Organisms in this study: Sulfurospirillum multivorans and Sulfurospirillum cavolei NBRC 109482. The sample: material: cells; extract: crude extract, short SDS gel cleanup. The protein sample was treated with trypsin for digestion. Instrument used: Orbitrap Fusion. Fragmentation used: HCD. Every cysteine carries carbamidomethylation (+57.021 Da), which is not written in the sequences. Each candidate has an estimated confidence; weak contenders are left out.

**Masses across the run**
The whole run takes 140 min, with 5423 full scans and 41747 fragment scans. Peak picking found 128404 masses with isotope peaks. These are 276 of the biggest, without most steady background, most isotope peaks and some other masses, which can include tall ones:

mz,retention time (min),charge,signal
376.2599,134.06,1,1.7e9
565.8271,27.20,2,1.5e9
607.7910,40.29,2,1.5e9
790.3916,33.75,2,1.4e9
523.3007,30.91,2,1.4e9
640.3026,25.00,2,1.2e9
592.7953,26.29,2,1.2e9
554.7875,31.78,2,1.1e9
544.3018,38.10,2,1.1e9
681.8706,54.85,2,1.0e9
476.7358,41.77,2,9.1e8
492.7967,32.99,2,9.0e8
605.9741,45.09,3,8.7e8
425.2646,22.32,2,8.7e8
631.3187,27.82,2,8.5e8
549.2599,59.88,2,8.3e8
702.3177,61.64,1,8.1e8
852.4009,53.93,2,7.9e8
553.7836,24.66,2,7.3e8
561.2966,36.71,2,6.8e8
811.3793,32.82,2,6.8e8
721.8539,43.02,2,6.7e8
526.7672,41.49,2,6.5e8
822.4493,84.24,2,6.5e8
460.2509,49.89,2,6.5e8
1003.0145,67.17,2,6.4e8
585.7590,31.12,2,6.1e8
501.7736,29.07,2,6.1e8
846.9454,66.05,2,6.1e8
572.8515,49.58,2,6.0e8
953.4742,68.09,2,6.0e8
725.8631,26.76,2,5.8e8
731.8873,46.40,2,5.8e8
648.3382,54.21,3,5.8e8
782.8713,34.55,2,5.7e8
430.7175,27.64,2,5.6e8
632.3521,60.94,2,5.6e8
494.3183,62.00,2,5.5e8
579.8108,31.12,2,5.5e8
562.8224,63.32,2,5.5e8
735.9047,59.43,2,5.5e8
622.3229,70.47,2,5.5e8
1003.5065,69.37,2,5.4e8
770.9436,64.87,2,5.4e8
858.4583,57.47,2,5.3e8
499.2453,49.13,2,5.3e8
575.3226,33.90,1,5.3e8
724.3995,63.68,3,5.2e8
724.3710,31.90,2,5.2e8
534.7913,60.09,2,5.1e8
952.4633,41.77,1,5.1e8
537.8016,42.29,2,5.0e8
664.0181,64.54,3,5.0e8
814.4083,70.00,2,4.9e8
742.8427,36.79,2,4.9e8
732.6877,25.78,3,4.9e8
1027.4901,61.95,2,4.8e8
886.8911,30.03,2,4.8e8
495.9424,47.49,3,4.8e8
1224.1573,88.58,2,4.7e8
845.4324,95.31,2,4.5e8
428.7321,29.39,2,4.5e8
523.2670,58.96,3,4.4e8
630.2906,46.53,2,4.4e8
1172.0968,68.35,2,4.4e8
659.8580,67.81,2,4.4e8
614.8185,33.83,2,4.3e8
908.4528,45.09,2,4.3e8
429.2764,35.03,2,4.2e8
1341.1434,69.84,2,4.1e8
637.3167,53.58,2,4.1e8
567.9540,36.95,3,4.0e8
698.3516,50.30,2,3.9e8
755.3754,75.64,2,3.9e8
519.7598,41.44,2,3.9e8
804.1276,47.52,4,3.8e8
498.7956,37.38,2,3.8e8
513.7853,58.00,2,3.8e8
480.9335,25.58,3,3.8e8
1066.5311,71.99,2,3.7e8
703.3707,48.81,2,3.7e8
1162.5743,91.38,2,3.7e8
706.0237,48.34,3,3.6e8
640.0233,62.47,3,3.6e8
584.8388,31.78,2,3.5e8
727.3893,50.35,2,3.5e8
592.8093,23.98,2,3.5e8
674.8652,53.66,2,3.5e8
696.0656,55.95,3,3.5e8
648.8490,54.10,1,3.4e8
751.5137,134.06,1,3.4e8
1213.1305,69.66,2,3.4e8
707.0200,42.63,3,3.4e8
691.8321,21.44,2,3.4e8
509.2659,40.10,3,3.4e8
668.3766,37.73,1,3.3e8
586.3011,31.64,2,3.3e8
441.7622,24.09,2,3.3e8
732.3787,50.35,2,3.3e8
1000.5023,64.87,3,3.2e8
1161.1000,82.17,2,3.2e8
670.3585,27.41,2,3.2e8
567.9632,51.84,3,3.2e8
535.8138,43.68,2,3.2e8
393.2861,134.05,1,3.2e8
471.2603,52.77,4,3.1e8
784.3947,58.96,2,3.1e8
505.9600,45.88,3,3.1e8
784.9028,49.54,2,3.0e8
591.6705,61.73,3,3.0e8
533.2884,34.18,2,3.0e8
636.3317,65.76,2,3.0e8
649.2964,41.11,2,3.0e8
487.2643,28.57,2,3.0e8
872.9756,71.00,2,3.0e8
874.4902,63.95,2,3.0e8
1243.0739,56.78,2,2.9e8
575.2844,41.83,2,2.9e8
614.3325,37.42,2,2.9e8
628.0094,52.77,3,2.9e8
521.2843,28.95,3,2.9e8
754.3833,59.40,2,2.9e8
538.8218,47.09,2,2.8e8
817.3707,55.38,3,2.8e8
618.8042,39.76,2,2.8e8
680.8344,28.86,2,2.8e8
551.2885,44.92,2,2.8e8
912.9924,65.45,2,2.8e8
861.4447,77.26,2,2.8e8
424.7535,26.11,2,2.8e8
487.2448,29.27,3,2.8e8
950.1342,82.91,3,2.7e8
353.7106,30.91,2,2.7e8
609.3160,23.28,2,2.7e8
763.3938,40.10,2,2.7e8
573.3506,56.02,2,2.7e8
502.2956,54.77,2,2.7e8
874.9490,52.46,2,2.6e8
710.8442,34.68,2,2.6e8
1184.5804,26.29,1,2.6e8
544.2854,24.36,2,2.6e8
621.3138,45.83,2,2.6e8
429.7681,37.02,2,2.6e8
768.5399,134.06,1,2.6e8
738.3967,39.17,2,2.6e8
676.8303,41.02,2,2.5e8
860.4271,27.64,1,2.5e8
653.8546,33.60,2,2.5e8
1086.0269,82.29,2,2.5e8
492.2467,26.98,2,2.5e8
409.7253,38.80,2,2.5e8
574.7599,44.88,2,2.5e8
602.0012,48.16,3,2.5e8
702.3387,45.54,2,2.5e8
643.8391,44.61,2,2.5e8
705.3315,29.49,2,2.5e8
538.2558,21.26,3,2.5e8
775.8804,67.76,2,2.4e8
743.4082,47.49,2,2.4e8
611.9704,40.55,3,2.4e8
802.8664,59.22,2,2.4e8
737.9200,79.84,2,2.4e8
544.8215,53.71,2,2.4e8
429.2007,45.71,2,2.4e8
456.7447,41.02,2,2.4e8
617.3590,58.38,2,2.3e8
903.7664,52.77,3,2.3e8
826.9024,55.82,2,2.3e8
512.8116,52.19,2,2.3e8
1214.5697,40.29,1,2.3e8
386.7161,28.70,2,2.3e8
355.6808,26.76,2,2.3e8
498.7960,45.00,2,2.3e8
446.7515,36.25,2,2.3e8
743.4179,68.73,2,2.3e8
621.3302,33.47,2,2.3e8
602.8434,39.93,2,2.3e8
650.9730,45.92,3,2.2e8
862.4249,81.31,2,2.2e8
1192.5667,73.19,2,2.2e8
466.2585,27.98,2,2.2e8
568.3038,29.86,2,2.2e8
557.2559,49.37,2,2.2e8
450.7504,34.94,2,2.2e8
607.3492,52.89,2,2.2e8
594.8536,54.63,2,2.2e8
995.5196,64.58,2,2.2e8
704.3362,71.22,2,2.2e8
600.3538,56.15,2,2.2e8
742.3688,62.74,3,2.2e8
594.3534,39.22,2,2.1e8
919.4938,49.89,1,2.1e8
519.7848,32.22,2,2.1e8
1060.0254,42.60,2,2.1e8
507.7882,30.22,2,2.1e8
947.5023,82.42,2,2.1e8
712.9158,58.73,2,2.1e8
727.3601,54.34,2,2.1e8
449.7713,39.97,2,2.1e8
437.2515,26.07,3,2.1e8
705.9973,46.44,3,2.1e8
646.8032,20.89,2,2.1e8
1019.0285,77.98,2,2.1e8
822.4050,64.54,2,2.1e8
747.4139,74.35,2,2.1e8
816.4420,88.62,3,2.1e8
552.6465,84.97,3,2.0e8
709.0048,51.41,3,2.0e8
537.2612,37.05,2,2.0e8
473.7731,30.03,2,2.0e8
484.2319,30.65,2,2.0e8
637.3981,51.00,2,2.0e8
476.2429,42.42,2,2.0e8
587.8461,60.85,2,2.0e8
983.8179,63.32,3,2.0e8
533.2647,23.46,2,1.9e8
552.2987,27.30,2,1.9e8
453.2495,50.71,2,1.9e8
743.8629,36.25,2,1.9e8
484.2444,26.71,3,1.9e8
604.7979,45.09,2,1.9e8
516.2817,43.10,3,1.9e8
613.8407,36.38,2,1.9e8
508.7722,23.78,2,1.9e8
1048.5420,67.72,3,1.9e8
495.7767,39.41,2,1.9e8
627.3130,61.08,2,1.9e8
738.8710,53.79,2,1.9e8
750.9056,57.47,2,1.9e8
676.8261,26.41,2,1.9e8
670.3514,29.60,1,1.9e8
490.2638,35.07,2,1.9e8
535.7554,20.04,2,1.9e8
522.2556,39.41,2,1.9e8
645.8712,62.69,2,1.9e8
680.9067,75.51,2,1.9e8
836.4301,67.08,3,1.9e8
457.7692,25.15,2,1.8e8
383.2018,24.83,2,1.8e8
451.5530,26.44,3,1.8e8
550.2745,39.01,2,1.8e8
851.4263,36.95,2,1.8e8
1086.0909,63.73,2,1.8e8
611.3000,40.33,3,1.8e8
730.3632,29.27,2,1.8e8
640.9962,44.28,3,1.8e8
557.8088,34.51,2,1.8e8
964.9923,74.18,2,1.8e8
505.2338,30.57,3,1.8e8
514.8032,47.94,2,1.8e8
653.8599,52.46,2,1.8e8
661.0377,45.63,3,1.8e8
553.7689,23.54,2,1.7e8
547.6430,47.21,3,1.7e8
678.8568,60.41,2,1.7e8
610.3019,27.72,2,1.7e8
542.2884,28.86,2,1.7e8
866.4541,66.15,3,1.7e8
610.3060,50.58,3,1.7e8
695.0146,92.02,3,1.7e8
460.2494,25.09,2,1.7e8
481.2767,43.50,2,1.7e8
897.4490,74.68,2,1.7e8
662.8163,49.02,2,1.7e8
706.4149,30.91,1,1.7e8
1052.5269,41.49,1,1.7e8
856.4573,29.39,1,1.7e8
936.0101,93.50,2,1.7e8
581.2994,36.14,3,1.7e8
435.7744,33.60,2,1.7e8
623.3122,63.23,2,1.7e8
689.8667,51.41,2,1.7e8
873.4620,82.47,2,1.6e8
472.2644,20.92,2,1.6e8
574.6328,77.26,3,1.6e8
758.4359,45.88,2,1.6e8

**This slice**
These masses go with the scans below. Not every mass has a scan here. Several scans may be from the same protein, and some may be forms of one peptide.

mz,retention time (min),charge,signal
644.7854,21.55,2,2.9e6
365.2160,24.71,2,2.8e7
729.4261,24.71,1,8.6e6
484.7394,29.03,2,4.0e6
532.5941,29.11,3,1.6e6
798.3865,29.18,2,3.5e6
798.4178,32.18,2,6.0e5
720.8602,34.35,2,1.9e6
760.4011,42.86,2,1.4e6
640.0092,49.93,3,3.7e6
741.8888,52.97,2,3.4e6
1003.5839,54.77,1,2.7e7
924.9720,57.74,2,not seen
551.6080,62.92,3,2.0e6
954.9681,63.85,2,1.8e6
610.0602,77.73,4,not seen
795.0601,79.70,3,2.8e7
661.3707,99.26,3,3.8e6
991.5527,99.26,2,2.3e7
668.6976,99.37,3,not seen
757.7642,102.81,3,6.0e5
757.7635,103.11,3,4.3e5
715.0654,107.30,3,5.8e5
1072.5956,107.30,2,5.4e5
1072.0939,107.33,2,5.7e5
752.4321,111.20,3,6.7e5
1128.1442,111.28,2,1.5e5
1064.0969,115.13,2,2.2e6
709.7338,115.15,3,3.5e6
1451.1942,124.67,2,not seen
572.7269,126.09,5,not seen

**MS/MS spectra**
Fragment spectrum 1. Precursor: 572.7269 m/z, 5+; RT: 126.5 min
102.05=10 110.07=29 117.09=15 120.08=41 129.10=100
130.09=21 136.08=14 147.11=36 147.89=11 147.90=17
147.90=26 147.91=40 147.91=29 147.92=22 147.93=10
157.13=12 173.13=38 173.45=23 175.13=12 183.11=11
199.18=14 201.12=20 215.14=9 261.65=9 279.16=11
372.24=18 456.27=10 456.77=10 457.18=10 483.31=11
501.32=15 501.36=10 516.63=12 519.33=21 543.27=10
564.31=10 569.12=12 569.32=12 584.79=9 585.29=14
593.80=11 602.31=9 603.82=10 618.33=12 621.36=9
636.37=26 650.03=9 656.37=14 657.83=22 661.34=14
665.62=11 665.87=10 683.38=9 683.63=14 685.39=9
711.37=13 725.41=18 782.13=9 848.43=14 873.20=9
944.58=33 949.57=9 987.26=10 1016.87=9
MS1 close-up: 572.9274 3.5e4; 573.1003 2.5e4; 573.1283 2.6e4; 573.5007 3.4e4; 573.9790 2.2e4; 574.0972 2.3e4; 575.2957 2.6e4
Possible peptides: unidentified

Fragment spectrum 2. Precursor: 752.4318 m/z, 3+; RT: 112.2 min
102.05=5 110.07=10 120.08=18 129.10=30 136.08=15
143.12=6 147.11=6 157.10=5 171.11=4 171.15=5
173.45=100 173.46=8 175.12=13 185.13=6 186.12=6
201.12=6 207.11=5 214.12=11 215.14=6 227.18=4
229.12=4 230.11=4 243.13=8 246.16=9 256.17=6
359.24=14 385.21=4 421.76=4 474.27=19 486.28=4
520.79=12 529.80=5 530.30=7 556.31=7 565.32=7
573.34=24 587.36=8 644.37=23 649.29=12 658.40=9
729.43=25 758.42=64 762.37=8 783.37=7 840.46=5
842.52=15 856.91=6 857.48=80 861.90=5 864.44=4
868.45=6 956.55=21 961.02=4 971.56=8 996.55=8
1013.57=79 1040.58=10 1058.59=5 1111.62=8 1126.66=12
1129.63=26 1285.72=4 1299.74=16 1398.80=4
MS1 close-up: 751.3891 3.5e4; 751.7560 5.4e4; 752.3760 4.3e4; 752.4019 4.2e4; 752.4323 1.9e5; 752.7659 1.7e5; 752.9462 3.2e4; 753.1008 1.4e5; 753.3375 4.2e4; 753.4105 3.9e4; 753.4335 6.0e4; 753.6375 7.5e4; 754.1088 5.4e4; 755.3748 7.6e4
Possible peptides:
* KTMLLAAIESALGVVNAVDIAR (confidence 99%)
Annotated peaks: y1 at 175.12 | y2 at 246.16 | y3 at 359.24 | y5 at 573.34 | y6 at 644.37 | y7 at 758.42 | y8 at 857.48 | y9 at 956.55 | y10 at 1013.57 | y11 at 1126.66 | b5 at 587.36 | b6 at 658.40 | b7 at 729.43 | b8 at 842.52 | b8^2 at 421.76 | b9 at 971.56 | b9^2 at 486.28 | b10 at 1058.59 | b10^2 at 529.80 | b11 at 1129.63 | b11^2 at 565.32 | b13 at 1299.74 | b14 at 1398.80 | y5-17 at 556.31 | y8-17 at 840.46 | y10-17 at 996.55 | b10-18 at 1040.58 | b10-18^2 at 520.79 | b11-18 at 1111.62 | internal GV-28 at 129.10 | internal LG-28 at 143.12 | internal GV at 157.10 | internal LG at 171.11 | internal LA at 185.13 | internal VN-28 at 186.12 | internal DI-28 at 201.12 | internal VN at 214.12 | internal IE-28 at 215.14 | internal LL at 227.18 | internal DI at 229.12 | internal IE at 243.13 | internal LAA at 256.17 | internal AAIE at 385.21 | E immonium at 102.05

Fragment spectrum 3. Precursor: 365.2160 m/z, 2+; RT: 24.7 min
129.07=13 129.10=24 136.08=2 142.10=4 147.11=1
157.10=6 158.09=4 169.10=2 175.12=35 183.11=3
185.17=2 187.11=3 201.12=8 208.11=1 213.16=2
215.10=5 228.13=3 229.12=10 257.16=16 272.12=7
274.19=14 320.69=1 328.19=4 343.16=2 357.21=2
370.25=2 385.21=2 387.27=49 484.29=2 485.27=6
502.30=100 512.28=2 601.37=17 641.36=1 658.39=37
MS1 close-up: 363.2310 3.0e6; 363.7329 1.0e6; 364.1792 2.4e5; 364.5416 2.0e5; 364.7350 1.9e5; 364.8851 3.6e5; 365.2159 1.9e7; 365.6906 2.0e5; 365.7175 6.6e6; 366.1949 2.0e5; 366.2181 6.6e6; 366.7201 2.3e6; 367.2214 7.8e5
Possible peptides:
* AGVDIVR (confidence 99%)
Annotated peaks: y1 at 175.12 | y2 at 274.19 | y3 at 387.27 | y4 at 502.30 | y5 at 601.37 | y6 at 658.39 | b2 at 129.07 | b3 at 228.13 | b4 at 343.16 | y1-17 at 158.09 | y2-17 at 257.16 | y3-17 at 370.25 | y4-18 at 484.29 | y4-17 at 485.27 | y6-17 at 641.36 | y6-18^2 at 320.69 | internal GV-28 at 129.10 | internal GV at 157.10 | internal IV-28 at 185.17 | internal VD-28 at 187.11 | internal DI-28 at 201.12 | internal IV at 213.16 | internal VD at 215.10 | internal DI at 229.12 | internal GVD at 272.12 | internal VDI at 328.19 | internal GVDI at 385.21

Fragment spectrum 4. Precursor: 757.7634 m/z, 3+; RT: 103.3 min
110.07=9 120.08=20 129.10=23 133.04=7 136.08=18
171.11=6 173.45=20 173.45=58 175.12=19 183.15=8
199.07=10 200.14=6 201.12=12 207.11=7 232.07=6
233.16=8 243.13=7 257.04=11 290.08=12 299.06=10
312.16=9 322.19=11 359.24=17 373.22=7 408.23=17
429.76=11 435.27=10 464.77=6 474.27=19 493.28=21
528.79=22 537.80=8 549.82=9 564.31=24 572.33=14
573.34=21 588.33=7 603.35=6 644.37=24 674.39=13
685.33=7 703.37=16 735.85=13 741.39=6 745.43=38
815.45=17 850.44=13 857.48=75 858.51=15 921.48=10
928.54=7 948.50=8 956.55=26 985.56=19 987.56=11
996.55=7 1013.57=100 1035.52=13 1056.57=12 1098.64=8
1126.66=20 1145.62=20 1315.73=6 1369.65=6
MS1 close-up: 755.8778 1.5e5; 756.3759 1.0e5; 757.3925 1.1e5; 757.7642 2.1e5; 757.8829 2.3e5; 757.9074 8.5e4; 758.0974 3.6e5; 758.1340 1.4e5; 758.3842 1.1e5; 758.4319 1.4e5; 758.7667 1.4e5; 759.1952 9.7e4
Relative to scan 2, the neutral mass is about 15.99 Da heavier. Shared peaks include scan 2's y1, y3, y5, y6, y8, y9, y10 and y11. Shifted by that mass, divided by the ion's charge: that scan's b5 to 603.35, b6 to 674.39, b7 to 745.43, b8 to 858.51, b8^2 to 429.76.
Possible peptides:
* KTM(ox)LLAAIESALGVVNAVDIAR (confidence 99%)
Annotated peaks: y1 at 175.12 | y3 at 359.24 | y4 at 474.27 | y5 at 573.34 | y6 at 644.37 | y8 at 857.48 | y9 at 956.55 | y10 at 1013.57 | y11 at 1126.66 | b5 at 603.35 | b6 at 674.39 | b7 at 745.43 | b7^2 at 373.22 | b8 at 858.51 | b8^2 at 429.76 | b9 at 987.56 | b10^2 at 537.80 | b11 at 1145.62 | b13 at 1315.73 | y7-17 at 741.39 | y10-17 at 996.55 | b10-18 at 1056.57 | b10-18^2 at 528.79 | b11-18^2 at 564.31 | b19-17^2 at 948.50 | internal LG at 171.11 | internal IE at 243.13

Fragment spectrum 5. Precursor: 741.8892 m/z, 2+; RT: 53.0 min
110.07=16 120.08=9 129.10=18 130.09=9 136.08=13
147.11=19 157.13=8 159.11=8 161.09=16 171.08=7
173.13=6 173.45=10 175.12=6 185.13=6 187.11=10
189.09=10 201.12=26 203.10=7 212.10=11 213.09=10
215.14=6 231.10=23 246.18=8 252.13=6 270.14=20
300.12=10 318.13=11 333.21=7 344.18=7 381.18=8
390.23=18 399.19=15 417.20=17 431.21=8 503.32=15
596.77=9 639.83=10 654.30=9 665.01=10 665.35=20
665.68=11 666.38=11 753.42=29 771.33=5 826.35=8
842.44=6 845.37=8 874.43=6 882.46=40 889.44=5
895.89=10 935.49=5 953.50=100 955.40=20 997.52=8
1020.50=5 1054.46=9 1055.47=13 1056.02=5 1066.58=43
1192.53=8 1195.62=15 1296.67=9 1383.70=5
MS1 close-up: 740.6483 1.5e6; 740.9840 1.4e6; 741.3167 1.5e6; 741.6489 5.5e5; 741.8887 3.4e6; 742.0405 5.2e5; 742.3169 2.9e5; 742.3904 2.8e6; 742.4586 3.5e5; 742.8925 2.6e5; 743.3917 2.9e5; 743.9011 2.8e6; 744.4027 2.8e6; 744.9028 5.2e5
Possible peptides:
* VSTEIAESYLGSVK (confidence 99%)
Annotated peaks: y1 at 147.11 | y2 at 246.18 | y3 at 333.21 | y4 at 390.23 | y5 at 503.32 | y6 at 666.38 | y7 at 753.42 | y8 at 882.46 | y9 at 953.50 | y10 at 1066.58 | y11 at 1195.62 | y12 at 1296.67 | y13 at 1383.70 | b2 at 187.11 | b4 at 417.20 | y1-18 at 129.10 | y1-17 at 130.09 | y9-18 at 935.49 | y12-18^2 at 639.83 | b3-18 at 270.14 | b4-18 at 399.19 | a2 at 159.11 | internal IA-28 at 157.13 | internal ST-28 at 161.09 | internal ST-18 at 171.08 | internal IA at 185.13 | internal ST at 189.09 | internal TE-28 at 203.10 | internal TE-18 at 213.09 | internal TE at 231.10 | internal STE-18 at 300.12 | internal STE at 318.13 | internal TEI at 344.18 | internal STEI at 431.21 | Y immonium at 136.08

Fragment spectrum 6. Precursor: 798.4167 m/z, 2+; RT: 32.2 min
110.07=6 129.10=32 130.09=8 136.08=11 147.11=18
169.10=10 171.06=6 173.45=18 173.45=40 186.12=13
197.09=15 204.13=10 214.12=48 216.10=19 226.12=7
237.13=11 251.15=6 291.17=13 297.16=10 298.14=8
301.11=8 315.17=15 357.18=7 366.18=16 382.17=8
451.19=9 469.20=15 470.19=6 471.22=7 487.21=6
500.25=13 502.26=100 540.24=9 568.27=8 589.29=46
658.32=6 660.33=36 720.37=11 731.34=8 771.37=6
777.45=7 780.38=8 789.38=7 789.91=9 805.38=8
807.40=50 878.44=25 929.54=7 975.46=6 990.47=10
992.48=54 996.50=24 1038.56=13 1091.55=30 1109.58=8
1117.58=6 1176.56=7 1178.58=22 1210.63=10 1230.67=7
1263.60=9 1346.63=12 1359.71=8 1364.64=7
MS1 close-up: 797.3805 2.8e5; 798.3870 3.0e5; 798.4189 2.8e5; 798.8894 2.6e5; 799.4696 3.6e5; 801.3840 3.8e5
Possible peptides:
* GVSAATISAKEEAYAK (confidence 90%)
Annotated peaks: y1 at 147.11 | y9 at 996.50 | y10 at 1109.58 | y11 at 1210.63 | y14^2 at 720.37 | b4 at 315.17 | y1-17 at 130.09 | b3-18 at 226.12 | b4-18 at 297.16 | a2 at 129.10 | Y immonium at 136.08

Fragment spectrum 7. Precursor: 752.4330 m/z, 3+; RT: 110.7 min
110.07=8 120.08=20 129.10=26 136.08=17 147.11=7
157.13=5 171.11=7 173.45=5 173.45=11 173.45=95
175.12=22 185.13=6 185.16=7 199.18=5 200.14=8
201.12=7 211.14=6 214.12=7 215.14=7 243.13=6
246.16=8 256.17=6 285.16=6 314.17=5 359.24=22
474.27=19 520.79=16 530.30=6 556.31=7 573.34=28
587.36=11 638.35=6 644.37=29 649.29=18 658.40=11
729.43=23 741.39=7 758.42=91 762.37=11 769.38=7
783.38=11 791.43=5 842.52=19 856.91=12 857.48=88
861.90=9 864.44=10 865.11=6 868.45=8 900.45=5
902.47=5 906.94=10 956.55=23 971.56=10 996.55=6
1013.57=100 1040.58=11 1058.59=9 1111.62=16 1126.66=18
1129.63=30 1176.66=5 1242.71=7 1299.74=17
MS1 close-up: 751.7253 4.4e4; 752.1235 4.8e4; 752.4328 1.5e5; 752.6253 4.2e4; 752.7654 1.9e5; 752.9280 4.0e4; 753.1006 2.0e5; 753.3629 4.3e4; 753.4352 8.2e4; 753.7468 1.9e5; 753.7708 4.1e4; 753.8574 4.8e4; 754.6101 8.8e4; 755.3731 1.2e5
Same precursor as scan 2, but 2 min earlier. The peaks in common include scan 2's y3, y5, y6, y7, y8, y9, y10 and y11.
Possible peptides:
* KTMLLAAIESALGVVNAVDIAR (confidence 99%)
Annotated peaks: y1 at 175.12 | y2 at 246.16 | y3 at 359.24 | y5 at 573.34 | y6 at 644.37 | y7 at 758.42 | y8 at 857.48 | y9 at 956.55 | y10 at 1013.57 | y11 at 1126.66 | b5 at 587.36 | b6 at 658.40 | b7 at 729.43 | b8 at 842.52 | b9 at 971.56 | b10 at 1058.59 | b11 at 1129.63 | b12 at 1242.71 | b13 at 1299.74 | y5-17 at 556.31 | y7-17 at 741.39 | y10-17 at 996.55 | b10-18 at 1040.58 | b10-18^2 at 520.79 | b11-18 at 1111.62 | internal LA-28 at 157.13 | internal LG at 171.11 | internal LA at 185.13 | internal VN at 214.12 | internal IE-28 at 215.14 | internal IE at 243.13 | internal LAA at 256.17 | internal VNA at 285.16 | internal AIE at 314.17

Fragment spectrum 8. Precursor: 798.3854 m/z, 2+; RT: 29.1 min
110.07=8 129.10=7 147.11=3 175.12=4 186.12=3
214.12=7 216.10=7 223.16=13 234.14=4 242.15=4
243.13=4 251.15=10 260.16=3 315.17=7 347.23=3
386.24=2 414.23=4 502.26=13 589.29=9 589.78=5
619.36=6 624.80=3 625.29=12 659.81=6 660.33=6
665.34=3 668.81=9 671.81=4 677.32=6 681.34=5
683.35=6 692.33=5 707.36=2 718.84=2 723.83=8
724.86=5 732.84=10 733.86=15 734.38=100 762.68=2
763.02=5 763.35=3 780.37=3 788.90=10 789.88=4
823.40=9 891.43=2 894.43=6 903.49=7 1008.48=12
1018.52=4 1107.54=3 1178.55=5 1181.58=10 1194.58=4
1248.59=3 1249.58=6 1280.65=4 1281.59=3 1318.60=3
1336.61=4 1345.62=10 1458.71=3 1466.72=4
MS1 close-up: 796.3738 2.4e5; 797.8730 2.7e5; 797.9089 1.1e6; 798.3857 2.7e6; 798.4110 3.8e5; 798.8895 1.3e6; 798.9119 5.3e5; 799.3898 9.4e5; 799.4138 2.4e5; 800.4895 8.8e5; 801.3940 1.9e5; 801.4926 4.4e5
Possible peptides:
* HIEERPEASEASQI (confidence 99%)
Annotated peaks: y2 at 260.16 | y12 at 1345.62 | y13 at 1458.71 | b2 at 251.15 | b5 at 665.34 | b7 at 891.43 | b10 at 1178.55 | b10^2 at 589.78 | b11 at 1249.58 | b11^2 at 625.29 | b12 at 1336.61 | b12^2 at 668.81 | b13^2 at 732.84 | y2-18 at 242.15 | y2-17 at 243.13 | b12-18 at 1318.60 | b12-18^2 at 659.81 | b13-18^2 at 723.83 | a2 at 223.16 | p-17^2 at 789.88 | H immonium at 110.07
Looks chimeric with: KGEVYDAERAELSK, charge 2, m/z 797.91; its peaks: y1 at 147.11 | b2 at 186.12 | y2 at 234.14 | b3 at 315.17 | y3 at 347.23 | b4 at 414.23 | b6 at 692.33 | y8 at 903.49 | y9 at 1018.52 | y10 at 1181.58 | b11 at 1248.59 | y11 at 1280.65 | y13 at 1466.72

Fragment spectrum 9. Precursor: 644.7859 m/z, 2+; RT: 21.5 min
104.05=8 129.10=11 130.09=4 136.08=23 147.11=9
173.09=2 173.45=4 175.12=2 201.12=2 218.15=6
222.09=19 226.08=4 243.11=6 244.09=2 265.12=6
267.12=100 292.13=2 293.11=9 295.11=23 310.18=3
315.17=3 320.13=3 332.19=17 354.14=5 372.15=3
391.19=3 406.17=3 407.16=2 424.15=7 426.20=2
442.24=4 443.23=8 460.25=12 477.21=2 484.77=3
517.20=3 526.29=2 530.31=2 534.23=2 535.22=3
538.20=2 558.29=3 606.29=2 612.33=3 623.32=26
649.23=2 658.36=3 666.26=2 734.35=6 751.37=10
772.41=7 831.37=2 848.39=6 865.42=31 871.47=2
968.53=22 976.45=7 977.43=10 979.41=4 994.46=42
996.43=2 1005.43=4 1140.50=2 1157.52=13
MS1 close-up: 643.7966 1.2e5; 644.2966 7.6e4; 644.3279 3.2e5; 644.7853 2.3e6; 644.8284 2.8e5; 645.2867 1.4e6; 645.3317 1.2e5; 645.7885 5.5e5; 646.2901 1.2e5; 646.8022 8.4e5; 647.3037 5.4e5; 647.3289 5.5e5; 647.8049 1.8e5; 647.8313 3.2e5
Possible peptides:
* MYENQYQNAK (confidence 99%)
Annotated peaks: y1 at 147.11 | y2 at 218.15 | y3 at 332.19 | y4 at 460.25 | y5 at 623.32 | y6 at 751.37 | y7 at 865.42 | y8 at 994.46 | y9 at 1157.52 | b2 at 295.11 | b3 at 424.15 | b4 at 538.20 | b5 at 666.26 | y1-18 at 129.10 | y1-17 at 130.09 | y2-17 at 201.12 | y3-17 at 315.17 | y4-18 at 442.24 | y4-17 at 443.23 | y5-17 at 606.29 | y6-17 at 734.35 | y7-17 at 848.39 | y8-18 at 976.45 | y8-17 at 977.43 | y9-17 at 1140.50 | b5-17 at 649.23 | a2 at 267.12 | internal EN-18 at 226.08 | internal NQ at 243.11 | internal EN at 244.09 | internal YE-28 at 265.12 | internal QY at 292.13 | internal YE at 293.11 | internal ENQ-18 at 354.14 | internal ENQ at 372.15 | internal NQY at 406.17 | internal YEN at 407.16 | internal YQNA at 477.21 | internal NQYQ at 534.23 | internal YENQ at 535.22 | M immonium at 104.05 | Y immonium at 136.08

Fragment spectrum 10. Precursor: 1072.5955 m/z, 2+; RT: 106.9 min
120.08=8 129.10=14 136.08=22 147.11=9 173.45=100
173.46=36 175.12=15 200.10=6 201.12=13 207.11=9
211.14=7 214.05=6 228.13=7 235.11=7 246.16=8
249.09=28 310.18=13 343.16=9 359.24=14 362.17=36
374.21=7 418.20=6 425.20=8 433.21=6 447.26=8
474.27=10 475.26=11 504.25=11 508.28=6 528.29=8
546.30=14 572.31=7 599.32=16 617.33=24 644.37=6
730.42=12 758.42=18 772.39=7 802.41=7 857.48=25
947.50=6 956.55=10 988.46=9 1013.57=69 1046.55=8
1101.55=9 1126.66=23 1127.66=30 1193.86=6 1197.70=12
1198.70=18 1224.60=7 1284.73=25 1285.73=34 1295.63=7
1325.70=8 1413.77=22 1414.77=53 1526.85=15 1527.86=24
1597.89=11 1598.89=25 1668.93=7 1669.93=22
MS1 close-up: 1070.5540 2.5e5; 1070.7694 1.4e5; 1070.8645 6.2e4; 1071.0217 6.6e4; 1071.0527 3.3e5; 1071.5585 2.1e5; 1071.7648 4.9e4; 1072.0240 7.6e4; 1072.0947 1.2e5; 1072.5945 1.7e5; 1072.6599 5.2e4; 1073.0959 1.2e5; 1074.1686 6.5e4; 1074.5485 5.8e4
Possible peptides:
* TM(ox)LLAAIESALGVVNAVDIAR isolated at M+1 (confidence 99%)
Annotated peaks: y1 at 175.12 | y2 at 246.16 | y3 at 359.24 | y4 at 474.27 | y6 at 644.37 | y7 at 758.42 | y8 at 857.48 | y9 at 956.55 | y10 at 1013.57 | y11 at 1126.66 | y12 at 1197.70 | y13 at 1284.73 | y14 at 1413.77 | y15 at 1526.85 | y16 at 1597.89 | y17 at 1668.93 | b2 at 249.09 | b3 at 362.17 | b4 at 475.26 | b5 at 546.30 | b6 at 617.33 | b7 at 730.42 | b17 at 1669.93 | b5-18 at 528.29 | b6-18 at 599.32 | a4 at 447.26 | internal M(ox)LL at 374.21 | y11 iso1 at 1127.66 | y12 iso1 at 1198.70 | y13 iso1 at 1285.73 | y14 iso1 at 1414.77 | y15 iso1 at 1527.86 | y16 iso1 at 1598.89

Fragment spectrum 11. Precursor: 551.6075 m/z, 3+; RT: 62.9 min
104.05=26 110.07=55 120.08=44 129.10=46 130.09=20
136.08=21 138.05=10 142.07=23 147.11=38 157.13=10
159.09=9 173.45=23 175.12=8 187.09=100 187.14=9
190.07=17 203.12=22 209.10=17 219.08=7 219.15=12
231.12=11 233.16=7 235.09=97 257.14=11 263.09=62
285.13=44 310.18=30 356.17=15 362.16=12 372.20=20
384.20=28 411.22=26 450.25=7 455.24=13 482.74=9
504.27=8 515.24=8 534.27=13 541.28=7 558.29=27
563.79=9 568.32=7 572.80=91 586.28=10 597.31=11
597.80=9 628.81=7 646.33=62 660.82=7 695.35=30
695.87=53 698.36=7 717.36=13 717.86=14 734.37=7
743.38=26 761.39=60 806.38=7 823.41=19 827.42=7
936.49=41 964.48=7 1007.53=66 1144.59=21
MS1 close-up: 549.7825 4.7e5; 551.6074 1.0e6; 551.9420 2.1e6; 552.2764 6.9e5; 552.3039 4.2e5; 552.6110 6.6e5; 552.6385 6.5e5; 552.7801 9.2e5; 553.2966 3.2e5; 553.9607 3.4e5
Possible peptides:
* MMVFHALQHFTYK (confidence 99%)
Annotated peaks: y1 at 147.11 | y2 at 310.18 | y3 at 411.22 | y4 at 558.29 | y5 at 695.35 | y6 at 823.41 | y7 at 936.49 | y8 at 1007.53 | y8^2 at 504.27 | y9 at 1144.59 | y9^2 at 572.80 | y10^2 at 646.33 | y11^2 at 695.87 | y12^2 at 761.39 | b2 at 263.09 | b3 at 362.16 | y1-18 at 129.10 | y1-17 at 130.09 | y6-17 at 806.38 | y9-18^2 at 563.79 | a2 at 235.09 | internal MV-28 at 203.12 | internal HA at 209.10 | internal MV at 231.12 | internal FH-28 at 257.14 | internal FH at 285.13 | internal FHA at 356.17 | internal VFH at 384.20 | internal HALQ at 450.25 | internal VFHA at 455.24 | internal MVFH at 515.24 | M immonium at 104.05 | H immonium at 110.07 | F immonium at 120.08 | Y immonium at 136.08

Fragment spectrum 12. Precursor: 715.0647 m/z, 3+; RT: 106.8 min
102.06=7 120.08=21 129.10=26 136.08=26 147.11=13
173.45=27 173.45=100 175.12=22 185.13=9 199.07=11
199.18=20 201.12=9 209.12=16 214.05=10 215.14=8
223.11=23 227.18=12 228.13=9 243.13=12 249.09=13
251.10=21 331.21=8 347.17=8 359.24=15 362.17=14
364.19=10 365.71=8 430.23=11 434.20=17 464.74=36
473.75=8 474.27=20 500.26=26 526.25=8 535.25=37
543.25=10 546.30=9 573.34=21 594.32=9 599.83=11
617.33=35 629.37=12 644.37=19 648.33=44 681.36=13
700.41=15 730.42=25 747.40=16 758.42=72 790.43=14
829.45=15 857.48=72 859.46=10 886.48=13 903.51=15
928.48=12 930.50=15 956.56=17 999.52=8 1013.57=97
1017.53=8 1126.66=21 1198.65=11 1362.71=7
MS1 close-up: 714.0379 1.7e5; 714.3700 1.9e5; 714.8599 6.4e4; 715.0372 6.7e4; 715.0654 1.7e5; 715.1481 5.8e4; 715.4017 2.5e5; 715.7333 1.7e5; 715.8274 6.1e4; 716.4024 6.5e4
Compared with scan 4, this peptide measures about 128.10 Da lighter. Shared peaks include that scan's y3, y4, y5, y6, y8, y9, y10 and y11. Shifted by that mass: that scan's b6 to 546.30 (b5 here), b7 to 617.33 (b6 here), b8 to 730.42 (b7 here), b9 to 859.46 (b8 here), b11 to 1017.53 (b10 here).
Possible peptides:
* TM(ox)LLAAIESALGVVNAVDIAR (confidence 99%)
Annotated peaks: y1 at 175.12 | y3 at 359.24 | y4 at 474.27 | y5 at 573.34 | y6 at 644.37 | y7 at 758.42 | y8 at 857.48 | y9 at 956.56 | y10 at 1013.57 | y11 at 1126.66 | b2 at 249.09 | b3 at 362.17 | b5 at 546.30 | b6 at 617.33 | b7 at 730.42 | b8 at 859.46 | b10 at 1017.53 | b9-18 at 928.48 | b10-18 at 999.52 | internal LA at 185.13 | internal LL-28 at 199.18 | internal IE-28 at 215.14 | internal LL at 227.18 | internal IE at 243.13 | E immonium at 102.06

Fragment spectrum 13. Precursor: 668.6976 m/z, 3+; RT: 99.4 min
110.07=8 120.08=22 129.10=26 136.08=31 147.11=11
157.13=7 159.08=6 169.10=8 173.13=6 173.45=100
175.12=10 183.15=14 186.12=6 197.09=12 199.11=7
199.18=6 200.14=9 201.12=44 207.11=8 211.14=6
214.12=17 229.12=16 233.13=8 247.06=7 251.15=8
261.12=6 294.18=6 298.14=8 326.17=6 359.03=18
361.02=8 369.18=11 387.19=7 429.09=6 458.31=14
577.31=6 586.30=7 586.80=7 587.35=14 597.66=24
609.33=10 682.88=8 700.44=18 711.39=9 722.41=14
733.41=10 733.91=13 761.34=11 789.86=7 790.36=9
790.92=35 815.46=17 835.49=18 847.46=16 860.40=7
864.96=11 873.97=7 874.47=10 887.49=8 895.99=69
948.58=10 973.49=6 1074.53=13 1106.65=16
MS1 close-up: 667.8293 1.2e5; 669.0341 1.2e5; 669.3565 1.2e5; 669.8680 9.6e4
Possible peptides:
* VNPLDTPFGLLDLEAVIR and a sodium ion in place of a proton (+21.982 Da), position not fixed by the fragments (confidence 90%)
Annotated peaks: y1 at 175.12 | y4 at 458.31 | y5 at 587.35 | y5^2 at 294.18 | y6 at 700.44 | y7 at 815.46 | y13^2 at 722.41 | y14^2 at 790.92 | y15^2 at 847.46 | y16^2 at 895.99 | y16^3 at 597.66 | b2 at 214.12 | b2-17 at 197.09 | a2 at 186.12 | F immonium at 120.08

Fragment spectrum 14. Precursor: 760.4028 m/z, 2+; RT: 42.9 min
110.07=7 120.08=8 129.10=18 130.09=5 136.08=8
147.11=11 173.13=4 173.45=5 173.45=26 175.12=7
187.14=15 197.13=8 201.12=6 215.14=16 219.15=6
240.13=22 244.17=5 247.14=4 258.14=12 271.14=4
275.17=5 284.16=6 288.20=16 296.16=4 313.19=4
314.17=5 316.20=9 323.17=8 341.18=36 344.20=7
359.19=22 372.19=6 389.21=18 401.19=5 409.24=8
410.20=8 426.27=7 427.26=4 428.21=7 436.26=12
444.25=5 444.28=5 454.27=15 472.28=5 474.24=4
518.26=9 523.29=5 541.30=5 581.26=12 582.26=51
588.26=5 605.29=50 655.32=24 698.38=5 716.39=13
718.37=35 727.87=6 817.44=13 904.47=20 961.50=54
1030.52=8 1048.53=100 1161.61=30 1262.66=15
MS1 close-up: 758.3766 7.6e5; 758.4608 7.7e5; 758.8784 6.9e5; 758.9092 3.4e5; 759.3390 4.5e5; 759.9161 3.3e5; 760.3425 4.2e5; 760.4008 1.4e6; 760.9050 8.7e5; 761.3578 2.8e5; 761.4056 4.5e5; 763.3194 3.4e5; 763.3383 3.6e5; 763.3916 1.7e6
Possible peptides:
* GSLTLSGSVISENQK (confidence 99%)
Annotated peaks: y1 at 147.11 | y2 at 275.17 | y3 at 389.21 | y4 at 518.26 | y5 at 605.29 | y6 at 718.37 | y7 at 817.44 | y8 at 904.47 | y9 at 961.50 | y10 at 1048.53 | y11 at 1161.61 | y12 at 1262.66 | b3 at 258.14 | b4 at 359.19 | b5 at 472.28 | y1-18 at 129.10 | y1-17 at 130.09 | y3-17 at 372.19 | y5-17 at 588.26 | y10-18 at 1030.52 | b3-18 at 240.13 | b4-18 at 341.18 | b5-18 at 454.27 | b6-18 at 541.30 | a5 at 444.28 | internal SL-28 at 173.13 | internal LT-28 at 187.14 | internal LT-18 at 197.13 | internal SL at 201.12 | internal LT at 215.14

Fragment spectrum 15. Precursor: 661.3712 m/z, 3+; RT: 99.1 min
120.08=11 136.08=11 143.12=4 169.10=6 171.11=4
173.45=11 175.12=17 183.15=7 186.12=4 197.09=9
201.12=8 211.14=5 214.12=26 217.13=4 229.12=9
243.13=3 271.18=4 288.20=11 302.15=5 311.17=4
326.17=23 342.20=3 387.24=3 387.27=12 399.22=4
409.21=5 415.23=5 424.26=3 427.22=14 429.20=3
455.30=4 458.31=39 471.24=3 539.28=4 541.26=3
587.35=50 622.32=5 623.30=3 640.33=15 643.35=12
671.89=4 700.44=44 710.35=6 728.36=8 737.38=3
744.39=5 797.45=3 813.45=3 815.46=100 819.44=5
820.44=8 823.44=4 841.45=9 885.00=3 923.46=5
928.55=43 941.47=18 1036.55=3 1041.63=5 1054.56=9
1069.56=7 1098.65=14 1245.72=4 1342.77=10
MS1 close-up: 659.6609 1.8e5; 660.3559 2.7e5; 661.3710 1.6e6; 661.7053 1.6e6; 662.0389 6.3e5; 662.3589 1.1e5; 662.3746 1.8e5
Against scan 13, this peptide measures about 21.98 Da lighter. Recurring here: that scan's b2, y1, y4, y5, y6 and y7. Moved by the same mass, divided by the ion's charge: that scan's y16^2 to 885.00.
Possible peptides:
* VNPLDTPFGLLDLEAVIR (confidence 99%)
Annotated peaks: y1 at 175.12 | y2 at 288.20 | y3 at 387.27 | y4 at 458.31 | y5 at 587.35 | y6 at 700.44 | y7 at 815.46 | y8 at 928.55 | y9 at 1041.63 | y10 at 1098.65 | y11 at 1245.72 | y12 at 1342.77 | y12^2 at 671.89 | y16^2 at 885.00 | b2 at 214.12 | b3 at 311.17 | b4 at 424.26 | b5 at 539.28 | b6 at 640.33 | b7 at 737.38 | b9 at 941.47 | b10 at 1054.56 | y2-17 at 271.18 | y7-18 at 797.45 | b2-17 at 197.09 | b6-18 at 622.32 | b6-17 at 623.30 | b9-18 at 923.46 | b10-18 at 1036.55 | a2 at 186.12 | internal GL-28 at 143.12 | internal GL at 171.11 | internal PL-28 at 183.15 | internal LD-28 at 201.12 | internal PL at 211.14 | internal LD at 229.12 | internal LE at 243.13 | internal PFG at 302.15 | internal PLD at 326.17 | internal LLD at 342.20 | internal GLLD at 399.22 | internal PFGL at 415.23 | internal PLDT at 427.22 | internal DLEA at 429.20 | internal PFGLLD at 643.35 | F immonium at 120.08

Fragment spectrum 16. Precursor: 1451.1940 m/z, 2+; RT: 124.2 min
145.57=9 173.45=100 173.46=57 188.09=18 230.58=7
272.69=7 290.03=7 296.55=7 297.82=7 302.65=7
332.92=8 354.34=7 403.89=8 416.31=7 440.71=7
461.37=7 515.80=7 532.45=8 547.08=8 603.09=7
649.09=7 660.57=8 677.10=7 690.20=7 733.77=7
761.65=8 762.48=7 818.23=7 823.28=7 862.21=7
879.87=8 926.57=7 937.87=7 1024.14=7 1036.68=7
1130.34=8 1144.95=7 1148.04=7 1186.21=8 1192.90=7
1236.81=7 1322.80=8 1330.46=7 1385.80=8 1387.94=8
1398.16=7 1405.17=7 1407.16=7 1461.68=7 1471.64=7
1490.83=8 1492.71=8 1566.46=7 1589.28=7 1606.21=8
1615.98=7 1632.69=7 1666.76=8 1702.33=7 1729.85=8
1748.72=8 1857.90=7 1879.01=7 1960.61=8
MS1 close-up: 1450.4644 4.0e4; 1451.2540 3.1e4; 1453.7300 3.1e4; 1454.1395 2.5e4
Possible peptides: no reliable match

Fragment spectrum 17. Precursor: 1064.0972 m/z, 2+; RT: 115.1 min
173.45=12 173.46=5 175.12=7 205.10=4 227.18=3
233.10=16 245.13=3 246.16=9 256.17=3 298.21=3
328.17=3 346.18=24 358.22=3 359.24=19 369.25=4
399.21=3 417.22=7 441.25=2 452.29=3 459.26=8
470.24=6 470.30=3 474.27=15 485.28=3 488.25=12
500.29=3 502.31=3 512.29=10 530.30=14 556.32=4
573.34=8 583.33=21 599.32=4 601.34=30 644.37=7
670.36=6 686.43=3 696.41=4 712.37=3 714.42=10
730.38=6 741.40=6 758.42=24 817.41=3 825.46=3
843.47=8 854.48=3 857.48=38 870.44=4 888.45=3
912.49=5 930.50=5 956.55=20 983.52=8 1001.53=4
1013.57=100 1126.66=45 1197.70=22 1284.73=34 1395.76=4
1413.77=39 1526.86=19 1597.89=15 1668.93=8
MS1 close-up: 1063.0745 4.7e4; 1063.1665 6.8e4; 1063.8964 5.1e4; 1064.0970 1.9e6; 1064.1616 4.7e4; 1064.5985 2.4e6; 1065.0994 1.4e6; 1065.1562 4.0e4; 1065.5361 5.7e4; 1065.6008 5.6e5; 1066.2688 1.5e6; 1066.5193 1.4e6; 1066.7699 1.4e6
Relative to scan 12, the neutral mass is about 15.99 Da lighter. Shared peaks include that scan's y4, y5, y6, y7, y8, y9, y10 and y11. Moved by the same mass: scan 12's b2 to 233.10, b3 to 346.18, b5 to 530.30, b6 to 601.34, b7 to 714.42.
Possible peptides:
* TMLLAAIESALGVVNAVDIAR (confidence 99%)
Annotated peaks: y1 at 175.12 | y2 at 246.16 | y3 at 359.24 | y4 at 474.27 | y5 at 573.34 | y6 at 644.37 | y7 at 758.42 | y8 at 857.48 | y9 at 956.55 | y10 at 1013.57 | y11 at 1126.66 | y12 at 1197.70 | y13 at 1284.73 | y14 at 1413.77 | y15 at 1526.86 | y16 at 1597.89 | y17 at 1668.93 | b2 at 233.10 | b3 at 346.18 | b4 at 459.26 | b5 at 530.30 | b6 at 601.34 | b7 at 714.42 | b8 at 843.47 | b9 at 930.50 | b10 at 1001.53 | y7-17 at 741.40 | y14-18 at 1395.76 | b3-18 at 328.17 | b4-18 at 441.25 | b5-18 at 512.29 | b6-18 at 583.33 | b7-18 at 696.41 | b8-18 at 825.46 | b9-18 at 912.49 | b10-18 at 983.52 | a2 at 205.10 | a5 at 502.31 | a7 at 686.43 | internal LL at 227.18 | internal ML at 245.13 | internal LAA at 256.17 | internal LLA at 298.21 | internal MLL at 358.22 | internal LLAA at 369.25

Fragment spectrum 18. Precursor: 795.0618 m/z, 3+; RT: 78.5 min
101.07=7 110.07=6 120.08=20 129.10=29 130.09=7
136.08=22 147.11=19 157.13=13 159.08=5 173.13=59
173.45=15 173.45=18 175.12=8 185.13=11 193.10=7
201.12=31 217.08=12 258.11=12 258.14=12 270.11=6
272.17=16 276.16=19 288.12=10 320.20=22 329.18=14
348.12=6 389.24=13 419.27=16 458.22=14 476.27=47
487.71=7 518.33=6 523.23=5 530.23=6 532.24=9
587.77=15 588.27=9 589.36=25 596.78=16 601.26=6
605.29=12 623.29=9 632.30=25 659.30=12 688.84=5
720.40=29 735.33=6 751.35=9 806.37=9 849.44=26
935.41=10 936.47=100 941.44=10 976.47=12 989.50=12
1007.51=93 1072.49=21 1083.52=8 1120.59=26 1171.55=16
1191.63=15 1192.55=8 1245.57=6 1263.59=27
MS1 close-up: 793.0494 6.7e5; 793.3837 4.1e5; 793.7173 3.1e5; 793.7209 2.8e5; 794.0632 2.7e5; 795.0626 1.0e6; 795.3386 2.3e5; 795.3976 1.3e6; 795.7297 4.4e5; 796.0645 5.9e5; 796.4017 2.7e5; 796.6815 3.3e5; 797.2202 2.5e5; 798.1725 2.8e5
Possible peptides:
* SLQEFKDQSEALASEMLSIEK (confidence 99%)
Annotated peaks: y1 at 147.11 | y2 at 276.16 | y3 at 389.24 | y4 at 476.27 | y5 at 589.36 | y6 at 720.40 | y7 at 849.44 | y8 at 936.47 | y9 at 1007.51 | y10 at 1120.59 | y11 at 1191.63 | b2 at 201.12 | b3 at 329.18 | b4 at 458.22 | b5 at 605.29 | b8 at 976.47 | b10 at 1192.55 | b10^2 at 596.78 | b11 at 1263.59 | b11^2 at 632.30 | b12^2 at 688.84 | y1-18 at 129.10 | y1-17 at 130.09 | y2-18 at 258.14 | y9-18 at 989.50 | y19-17^2 at 1083.52 | b5-17 at 588.27 | b10-18^2 at 587.77 | b11-18 at 1245.57 | b11-18^2 at 623.29 | a2 at 173.13 | internal AL-28 at 157.13 | internal AS at 159.08 | internal AL at 185.13 | internal SE at 217.08 | internal QE at 258.11 | internal SEA-18 at 270.11 | internal SEA at 288.12 | internal SEM at 348.12 | Q immonium at 101.07 | F immonium at 120.08

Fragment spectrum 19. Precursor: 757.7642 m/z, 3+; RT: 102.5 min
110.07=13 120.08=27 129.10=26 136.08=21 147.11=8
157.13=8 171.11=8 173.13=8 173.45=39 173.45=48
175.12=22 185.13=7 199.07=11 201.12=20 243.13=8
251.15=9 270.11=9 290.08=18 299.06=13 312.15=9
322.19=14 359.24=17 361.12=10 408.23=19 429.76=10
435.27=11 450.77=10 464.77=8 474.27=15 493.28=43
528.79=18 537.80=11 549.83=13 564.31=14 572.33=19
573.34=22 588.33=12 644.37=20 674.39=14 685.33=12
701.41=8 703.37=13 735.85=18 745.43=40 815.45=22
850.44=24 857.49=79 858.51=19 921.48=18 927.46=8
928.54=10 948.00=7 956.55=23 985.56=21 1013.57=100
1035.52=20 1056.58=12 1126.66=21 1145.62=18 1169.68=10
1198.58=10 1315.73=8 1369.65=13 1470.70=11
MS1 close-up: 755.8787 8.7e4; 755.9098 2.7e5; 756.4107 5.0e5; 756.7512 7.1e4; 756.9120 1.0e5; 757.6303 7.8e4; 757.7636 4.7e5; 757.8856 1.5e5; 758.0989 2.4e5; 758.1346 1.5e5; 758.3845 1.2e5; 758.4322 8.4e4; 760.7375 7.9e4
The same precursor as scan 4. Shared peaks include that scan's y3, y4, y5, y6, y8, y9, y10 and y11.
Possible peptides:
* KTM(ox)LLAAIESALGVVNAVDIAR (confidence 99%)
Annotated peaks: y1 at 175.12 | y3 at 359.24 | y4 at 474.27 | y5 at 573.34 | y6 at 644.37 | y8 at 857.49 | y9 at 956.55 | y10 at 1013.57 | y11 at 1126.66 | b6 at 674.39 | b7 at 745.43 | b8 at 858.51 | b8^2 at 429.76 | b10^2 at 537.80 | b11 at 1145.62 | b13 at 1315.73 | b10-18 at 1056.58 | b10-18^2 at 528.79 | b11-18^2 at 564.31 | internal LA-28 at 157.13 | internal LG at 171.11 | internal LA at 185.13 | internal IE at 243.13
Looks chimeric with: LHSHLLNIGLACEVTGNYNAFMHIFR, charge 4, m/z 757.63; its peaks: b2 at 251.15 | y2 at 322.19 | y3 at 435.27 | y4 at 572.33 | b5 at 588.33 | b6 at 701.41 | y5 at 703.37 | b7 at 815.45 | y6 at 850.44 | y7 at 921.48 | b8 at 928.54 | b9 at 985.56 | y8 at 1035.52 | b11 at 1169.68 | y9 at 1198.58 | y11 at 1369.65 | y12 at 1470.70

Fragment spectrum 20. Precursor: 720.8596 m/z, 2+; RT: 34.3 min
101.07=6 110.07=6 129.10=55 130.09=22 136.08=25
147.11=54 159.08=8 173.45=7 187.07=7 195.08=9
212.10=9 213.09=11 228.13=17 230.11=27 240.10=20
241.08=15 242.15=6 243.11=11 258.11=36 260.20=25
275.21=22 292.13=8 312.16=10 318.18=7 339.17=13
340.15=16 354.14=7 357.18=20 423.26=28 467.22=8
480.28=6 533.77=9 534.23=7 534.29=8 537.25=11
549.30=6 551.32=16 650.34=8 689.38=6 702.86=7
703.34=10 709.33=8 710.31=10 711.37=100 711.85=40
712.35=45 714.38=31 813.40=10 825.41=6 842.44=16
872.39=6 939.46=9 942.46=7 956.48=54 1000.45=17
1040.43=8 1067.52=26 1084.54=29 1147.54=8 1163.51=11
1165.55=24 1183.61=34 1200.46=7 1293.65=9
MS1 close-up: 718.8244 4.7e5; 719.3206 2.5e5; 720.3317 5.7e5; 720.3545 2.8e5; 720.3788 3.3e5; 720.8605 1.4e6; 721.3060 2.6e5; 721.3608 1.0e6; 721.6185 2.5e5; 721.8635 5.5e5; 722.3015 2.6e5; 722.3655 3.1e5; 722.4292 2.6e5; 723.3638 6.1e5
Possible peptides:
* QEVQNQYQYLK (confidence 99%)
Annotated peaks: y1 at 147.11 | y2 at 260.20 | y3 at 423.26 | y4 at 551.32 | y5 at 714.38 | y6 at 842.44 | y7 at 956.48 | y8 at 1084.54 | y9 at 1183.61 | b2 at 258.11 | b3 at 357.18 | y1-18 at 129.10 | y1-17 at 130.09 | y4-17 at 534.29 | y6-17 at 825.41 | y7-17 at 939.46 | y8-17 at 1067.52 | b2-18 at 240.10 | b2-17 at 241.08 | b3-18 at 339.17 | b3-17 at 340.15 | b4-18 at 467.22 | b6-18 at 709.33 | b6-17 at 710.31 | b7-18 at 872.39 | b8-18 at 1000.45 | b9-18 at 1163.51 | a1 at 101.07 | a2 at 230.11 | p-18^2 at 711.85 | p-17^2 at 712.35 | internal VQ at 228.13 | internal QN at 243.11 | internal QY at 292.13 | internal QNQY at 534.23 | Y immonium at 136.08

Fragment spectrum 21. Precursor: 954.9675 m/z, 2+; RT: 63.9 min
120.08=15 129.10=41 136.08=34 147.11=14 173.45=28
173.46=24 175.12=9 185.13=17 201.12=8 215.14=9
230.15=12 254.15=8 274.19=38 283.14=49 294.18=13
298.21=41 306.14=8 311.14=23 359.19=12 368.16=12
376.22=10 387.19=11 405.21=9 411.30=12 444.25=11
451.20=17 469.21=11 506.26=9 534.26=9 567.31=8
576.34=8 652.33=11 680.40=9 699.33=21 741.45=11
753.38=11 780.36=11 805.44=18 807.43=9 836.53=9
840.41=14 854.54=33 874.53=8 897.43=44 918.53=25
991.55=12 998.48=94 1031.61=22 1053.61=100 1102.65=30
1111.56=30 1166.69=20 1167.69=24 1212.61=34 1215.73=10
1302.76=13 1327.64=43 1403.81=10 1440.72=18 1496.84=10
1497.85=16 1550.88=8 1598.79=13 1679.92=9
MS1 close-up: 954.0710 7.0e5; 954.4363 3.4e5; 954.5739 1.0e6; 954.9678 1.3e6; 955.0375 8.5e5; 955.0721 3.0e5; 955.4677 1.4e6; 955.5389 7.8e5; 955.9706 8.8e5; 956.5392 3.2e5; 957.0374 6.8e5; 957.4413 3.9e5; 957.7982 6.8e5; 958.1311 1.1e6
Possible peptides:
* YFGTLDTITGSTTQEFK (confidence 99%)
Annotated peaks: y1 at 147.11 | y2 at 294.18 | y5 at 652.33 | y6 at 753.38 | y7 at 840.41 | y8 at 897.43 | y9 at 998.48 | y10 at 1111.56 | y11 at 1212.61 | y12 at 1327.64 | y13 at 1440.72 | y15 at 1598.79 | b2 at 311.14 | b3 at 368.16 | b4 at 469.21 | y1-18 at 129.10 | y3-18 at 405.21 | y4-17 at 534.26 | b4-18 at 451.20 | b7-18 at 780.36 | a2 at 283.14 | internal TL at 215.14 | internal FGT at 306.14 | internal ITGS at 359.19 | internal GTLD at 387.19 | F immonium at 120.08 | Y immonium at 136.08
Looks chimeric with: ALIISDKIPANVAVIDVR, charge 2, m/z 954.07; its peaks: y1 at 175.12 | b2 at 185.13 | y2 at 274.19 | b3 at 298.21 | b4 at 411.30 | b7 at 741.45 | b8 at 854.54 | y10 at 1053.61 | y11 at 1166.69 | y14 at 1496.84

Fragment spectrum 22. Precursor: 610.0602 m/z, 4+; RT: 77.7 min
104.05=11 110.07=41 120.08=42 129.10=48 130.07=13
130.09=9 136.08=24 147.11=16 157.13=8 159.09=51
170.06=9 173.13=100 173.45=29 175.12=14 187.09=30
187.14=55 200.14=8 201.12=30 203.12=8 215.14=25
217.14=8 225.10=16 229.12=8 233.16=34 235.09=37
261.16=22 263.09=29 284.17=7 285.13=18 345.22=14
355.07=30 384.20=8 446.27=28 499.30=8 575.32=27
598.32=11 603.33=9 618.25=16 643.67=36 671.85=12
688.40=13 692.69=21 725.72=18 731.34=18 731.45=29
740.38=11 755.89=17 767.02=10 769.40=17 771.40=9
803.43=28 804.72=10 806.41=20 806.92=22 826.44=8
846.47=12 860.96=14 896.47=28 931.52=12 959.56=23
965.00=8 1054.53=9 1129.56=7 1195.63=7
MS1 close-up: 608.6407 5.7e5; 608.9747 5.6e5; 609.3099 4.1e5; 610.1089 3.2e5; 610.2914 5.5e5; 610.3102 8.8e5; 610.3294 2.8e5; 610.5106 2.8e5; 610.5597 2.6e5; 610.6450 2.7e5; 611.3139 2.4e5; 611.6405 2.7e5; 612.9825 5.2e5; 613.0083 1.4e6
Against scan 11, this peptide measures about 784.41 Da heavier. The peaks in common include that scan's b2. Moved by the same mass, divided by the ion's charge: scan 11's y1 to 931.52 (y8 here), y3 to 1195.63 (y10 here), y8^2 to 896.47 (y15^2 here), y9^2 to 965.00 (y16^2 here).
Possible peptides:
* MMVFHALQHFTYKDIETAVR (confidence 99%)
Annotated peaks: y1 at 175.12 | y3 at 345.22 | y4 at 446.27 | y5 at 575.32 | y6 at 688.40 | y7 at 803.43 | y8 at 931.52 | y10 at 1195.63 | y10^2 at 598.32 | y11^2 at 671.85 | y12^2 at 740.38 | y14^2 at 860.96 | y15^2 at 896.47 | y16^2 at 965.00 | y16^3 at 643.67 | y17^3 at 692.69 | y18^3 at 725.72 | y19^3 at 769.40 | b2 at 263.09 | a2 at 235.09 | internal VFH at 384.20 | M immonium at 104.05 | H immonium at 110.07 | F immonium at 120.08 | Y immonium at 136.08

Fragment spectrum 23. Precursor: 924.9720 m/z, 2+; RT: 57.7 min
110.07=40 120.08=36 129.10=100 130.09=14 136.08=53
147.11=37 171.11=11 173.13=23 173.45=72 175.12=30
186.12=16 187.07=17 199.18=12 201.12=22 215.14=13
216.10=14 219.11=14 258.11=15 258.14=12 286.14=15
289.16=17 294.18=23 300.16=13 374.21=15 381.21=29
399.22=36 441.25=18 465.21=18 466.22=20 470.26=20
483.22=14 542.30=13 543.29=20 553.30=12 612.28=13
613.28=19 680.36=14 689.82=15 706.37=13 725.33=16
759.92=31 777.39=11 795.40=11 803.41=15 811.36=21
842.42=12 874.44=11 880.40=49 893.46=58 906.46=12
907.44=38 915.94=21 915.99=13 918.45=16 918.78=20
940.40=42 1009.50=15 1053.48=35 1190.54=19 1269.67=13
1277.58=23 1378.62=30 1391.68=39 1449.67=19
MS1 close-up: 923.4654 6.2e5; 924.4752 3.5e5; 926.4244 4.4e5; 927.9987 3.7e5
Possible peptides: none found

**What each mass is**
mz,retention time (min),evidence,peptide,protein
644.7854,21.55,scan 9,MYENQYQNAK,RND family protein (A0AA86DYW4)
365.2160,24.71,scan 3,AGVDIVR,citE
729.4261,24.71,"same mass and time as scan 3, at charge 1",AGVDIVR,citE
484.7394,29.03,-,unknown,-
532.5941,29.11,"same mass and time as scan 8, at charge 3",HIEERPEASEASQI,Small conductance mechanosensitive ion channel (MscS) family protein (A0AA86AKJ7)
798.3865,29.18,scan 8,HIEERPEASEASQI,Small conductance mechanosensitive ion channel (MscS) family protein (A0AA86AKJ7)
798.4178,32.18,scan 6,GVSAATISAKEEAYAK,Small conductance mechanosensitive ion channel (MscS) family protein (A0AA86AKJ7)
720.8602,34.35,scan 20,QEVQNQYQYLK,RND family protein (A0AA86DYW4)
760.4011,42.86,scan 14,GSLTLSGSVISENQK,RND family protein (A0AA86DYW4)
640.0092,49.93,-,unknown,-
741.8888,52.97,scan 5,VSTEIAESYLGSVK,RND family protein (A0AA86DYW4)
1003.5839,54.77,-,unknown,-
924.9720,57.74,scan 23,unknown,-
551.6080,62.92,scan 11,MMVFHALQHFTYK,citE
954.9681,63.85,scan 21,YFGTLDTITGSTTQEFK,Small conductance mechanosensitive ion channel (MscS) family protein (A0AA86AKJ7)
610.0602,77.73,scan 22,MMVFHALQHFTYKDIETAVR,citE
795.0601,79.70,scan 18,SLQEFKDQSEALASEMLSIEK,Small conductance mechanosensitive ion channel (MscS) family protein (A0AA86AKJ7)
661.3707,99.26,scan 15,VNPLDTPFGLLDLEAVIR,citE
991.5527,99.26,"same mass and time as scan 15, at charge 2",VNPLDTPFGLLDLEAVIR,citE
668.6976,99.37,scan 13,VNPLDTPFGLLDLEAVIR with a sodium ion in place of a proton (+21.982 Da) (unlocalised),citE
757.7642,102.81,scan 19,KTM(ox)LLAAIESALGVVNAVDIAR,citE
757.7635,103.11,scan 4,KTM(ox)LLAAIESALGVVNAVDIAR,citE
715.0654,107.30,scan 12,TM(ox)LLAAIESALGVVNAVDIAR,citE
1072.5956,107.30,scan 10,TM(ox)LLAAIESALGVVNAVDIAR isolated at M+1,citE
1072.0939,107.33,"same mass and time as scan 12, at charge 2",TM(ox)LLAAIESALGVVNAVDIAR,citE
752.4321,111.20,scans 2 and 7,KTMLLAAIESALGVVNAVDIAR,citE
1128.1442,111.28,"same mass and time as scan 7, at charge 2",KTMLLAAIESALGVVNAVDIAR,citE
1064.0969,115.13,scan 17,TMLLAAIESALGVVNAVDIAR,citE
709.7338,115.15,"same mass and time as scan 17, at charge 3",TMLLAAIESALGVVNAVDIAR,citE
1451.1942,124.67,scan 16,unknown,-
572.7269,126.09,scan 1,unknown,-

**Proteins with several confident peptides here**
- Scans 2, 3, 4, 7, 10, 11, 12, 13, 15, 17, 19 and 22: 6 peptides of Citrate lyase subunit beta (citE, A0AA86ANL9). These scans cover residues 49-93 and 122-143 of its 295 residues.
- Scans 5, 9, 14 and 20: 4 peptides of RND family protein (SMUL_0802, A0AA86DYW4). These scans cover residues 22-36, 91-100, 149-159 and 196-209 of its 268 residues.
- Scans 6, 8, 18 and 21: 4 peptides of Small conductance mechanosensitive ion channel (MscS) family protein (SMUL_1222, A0AA86AKJ7). These scans cover residues 144-164, 218-233, 292-308 and 609-622 of its 622 residues.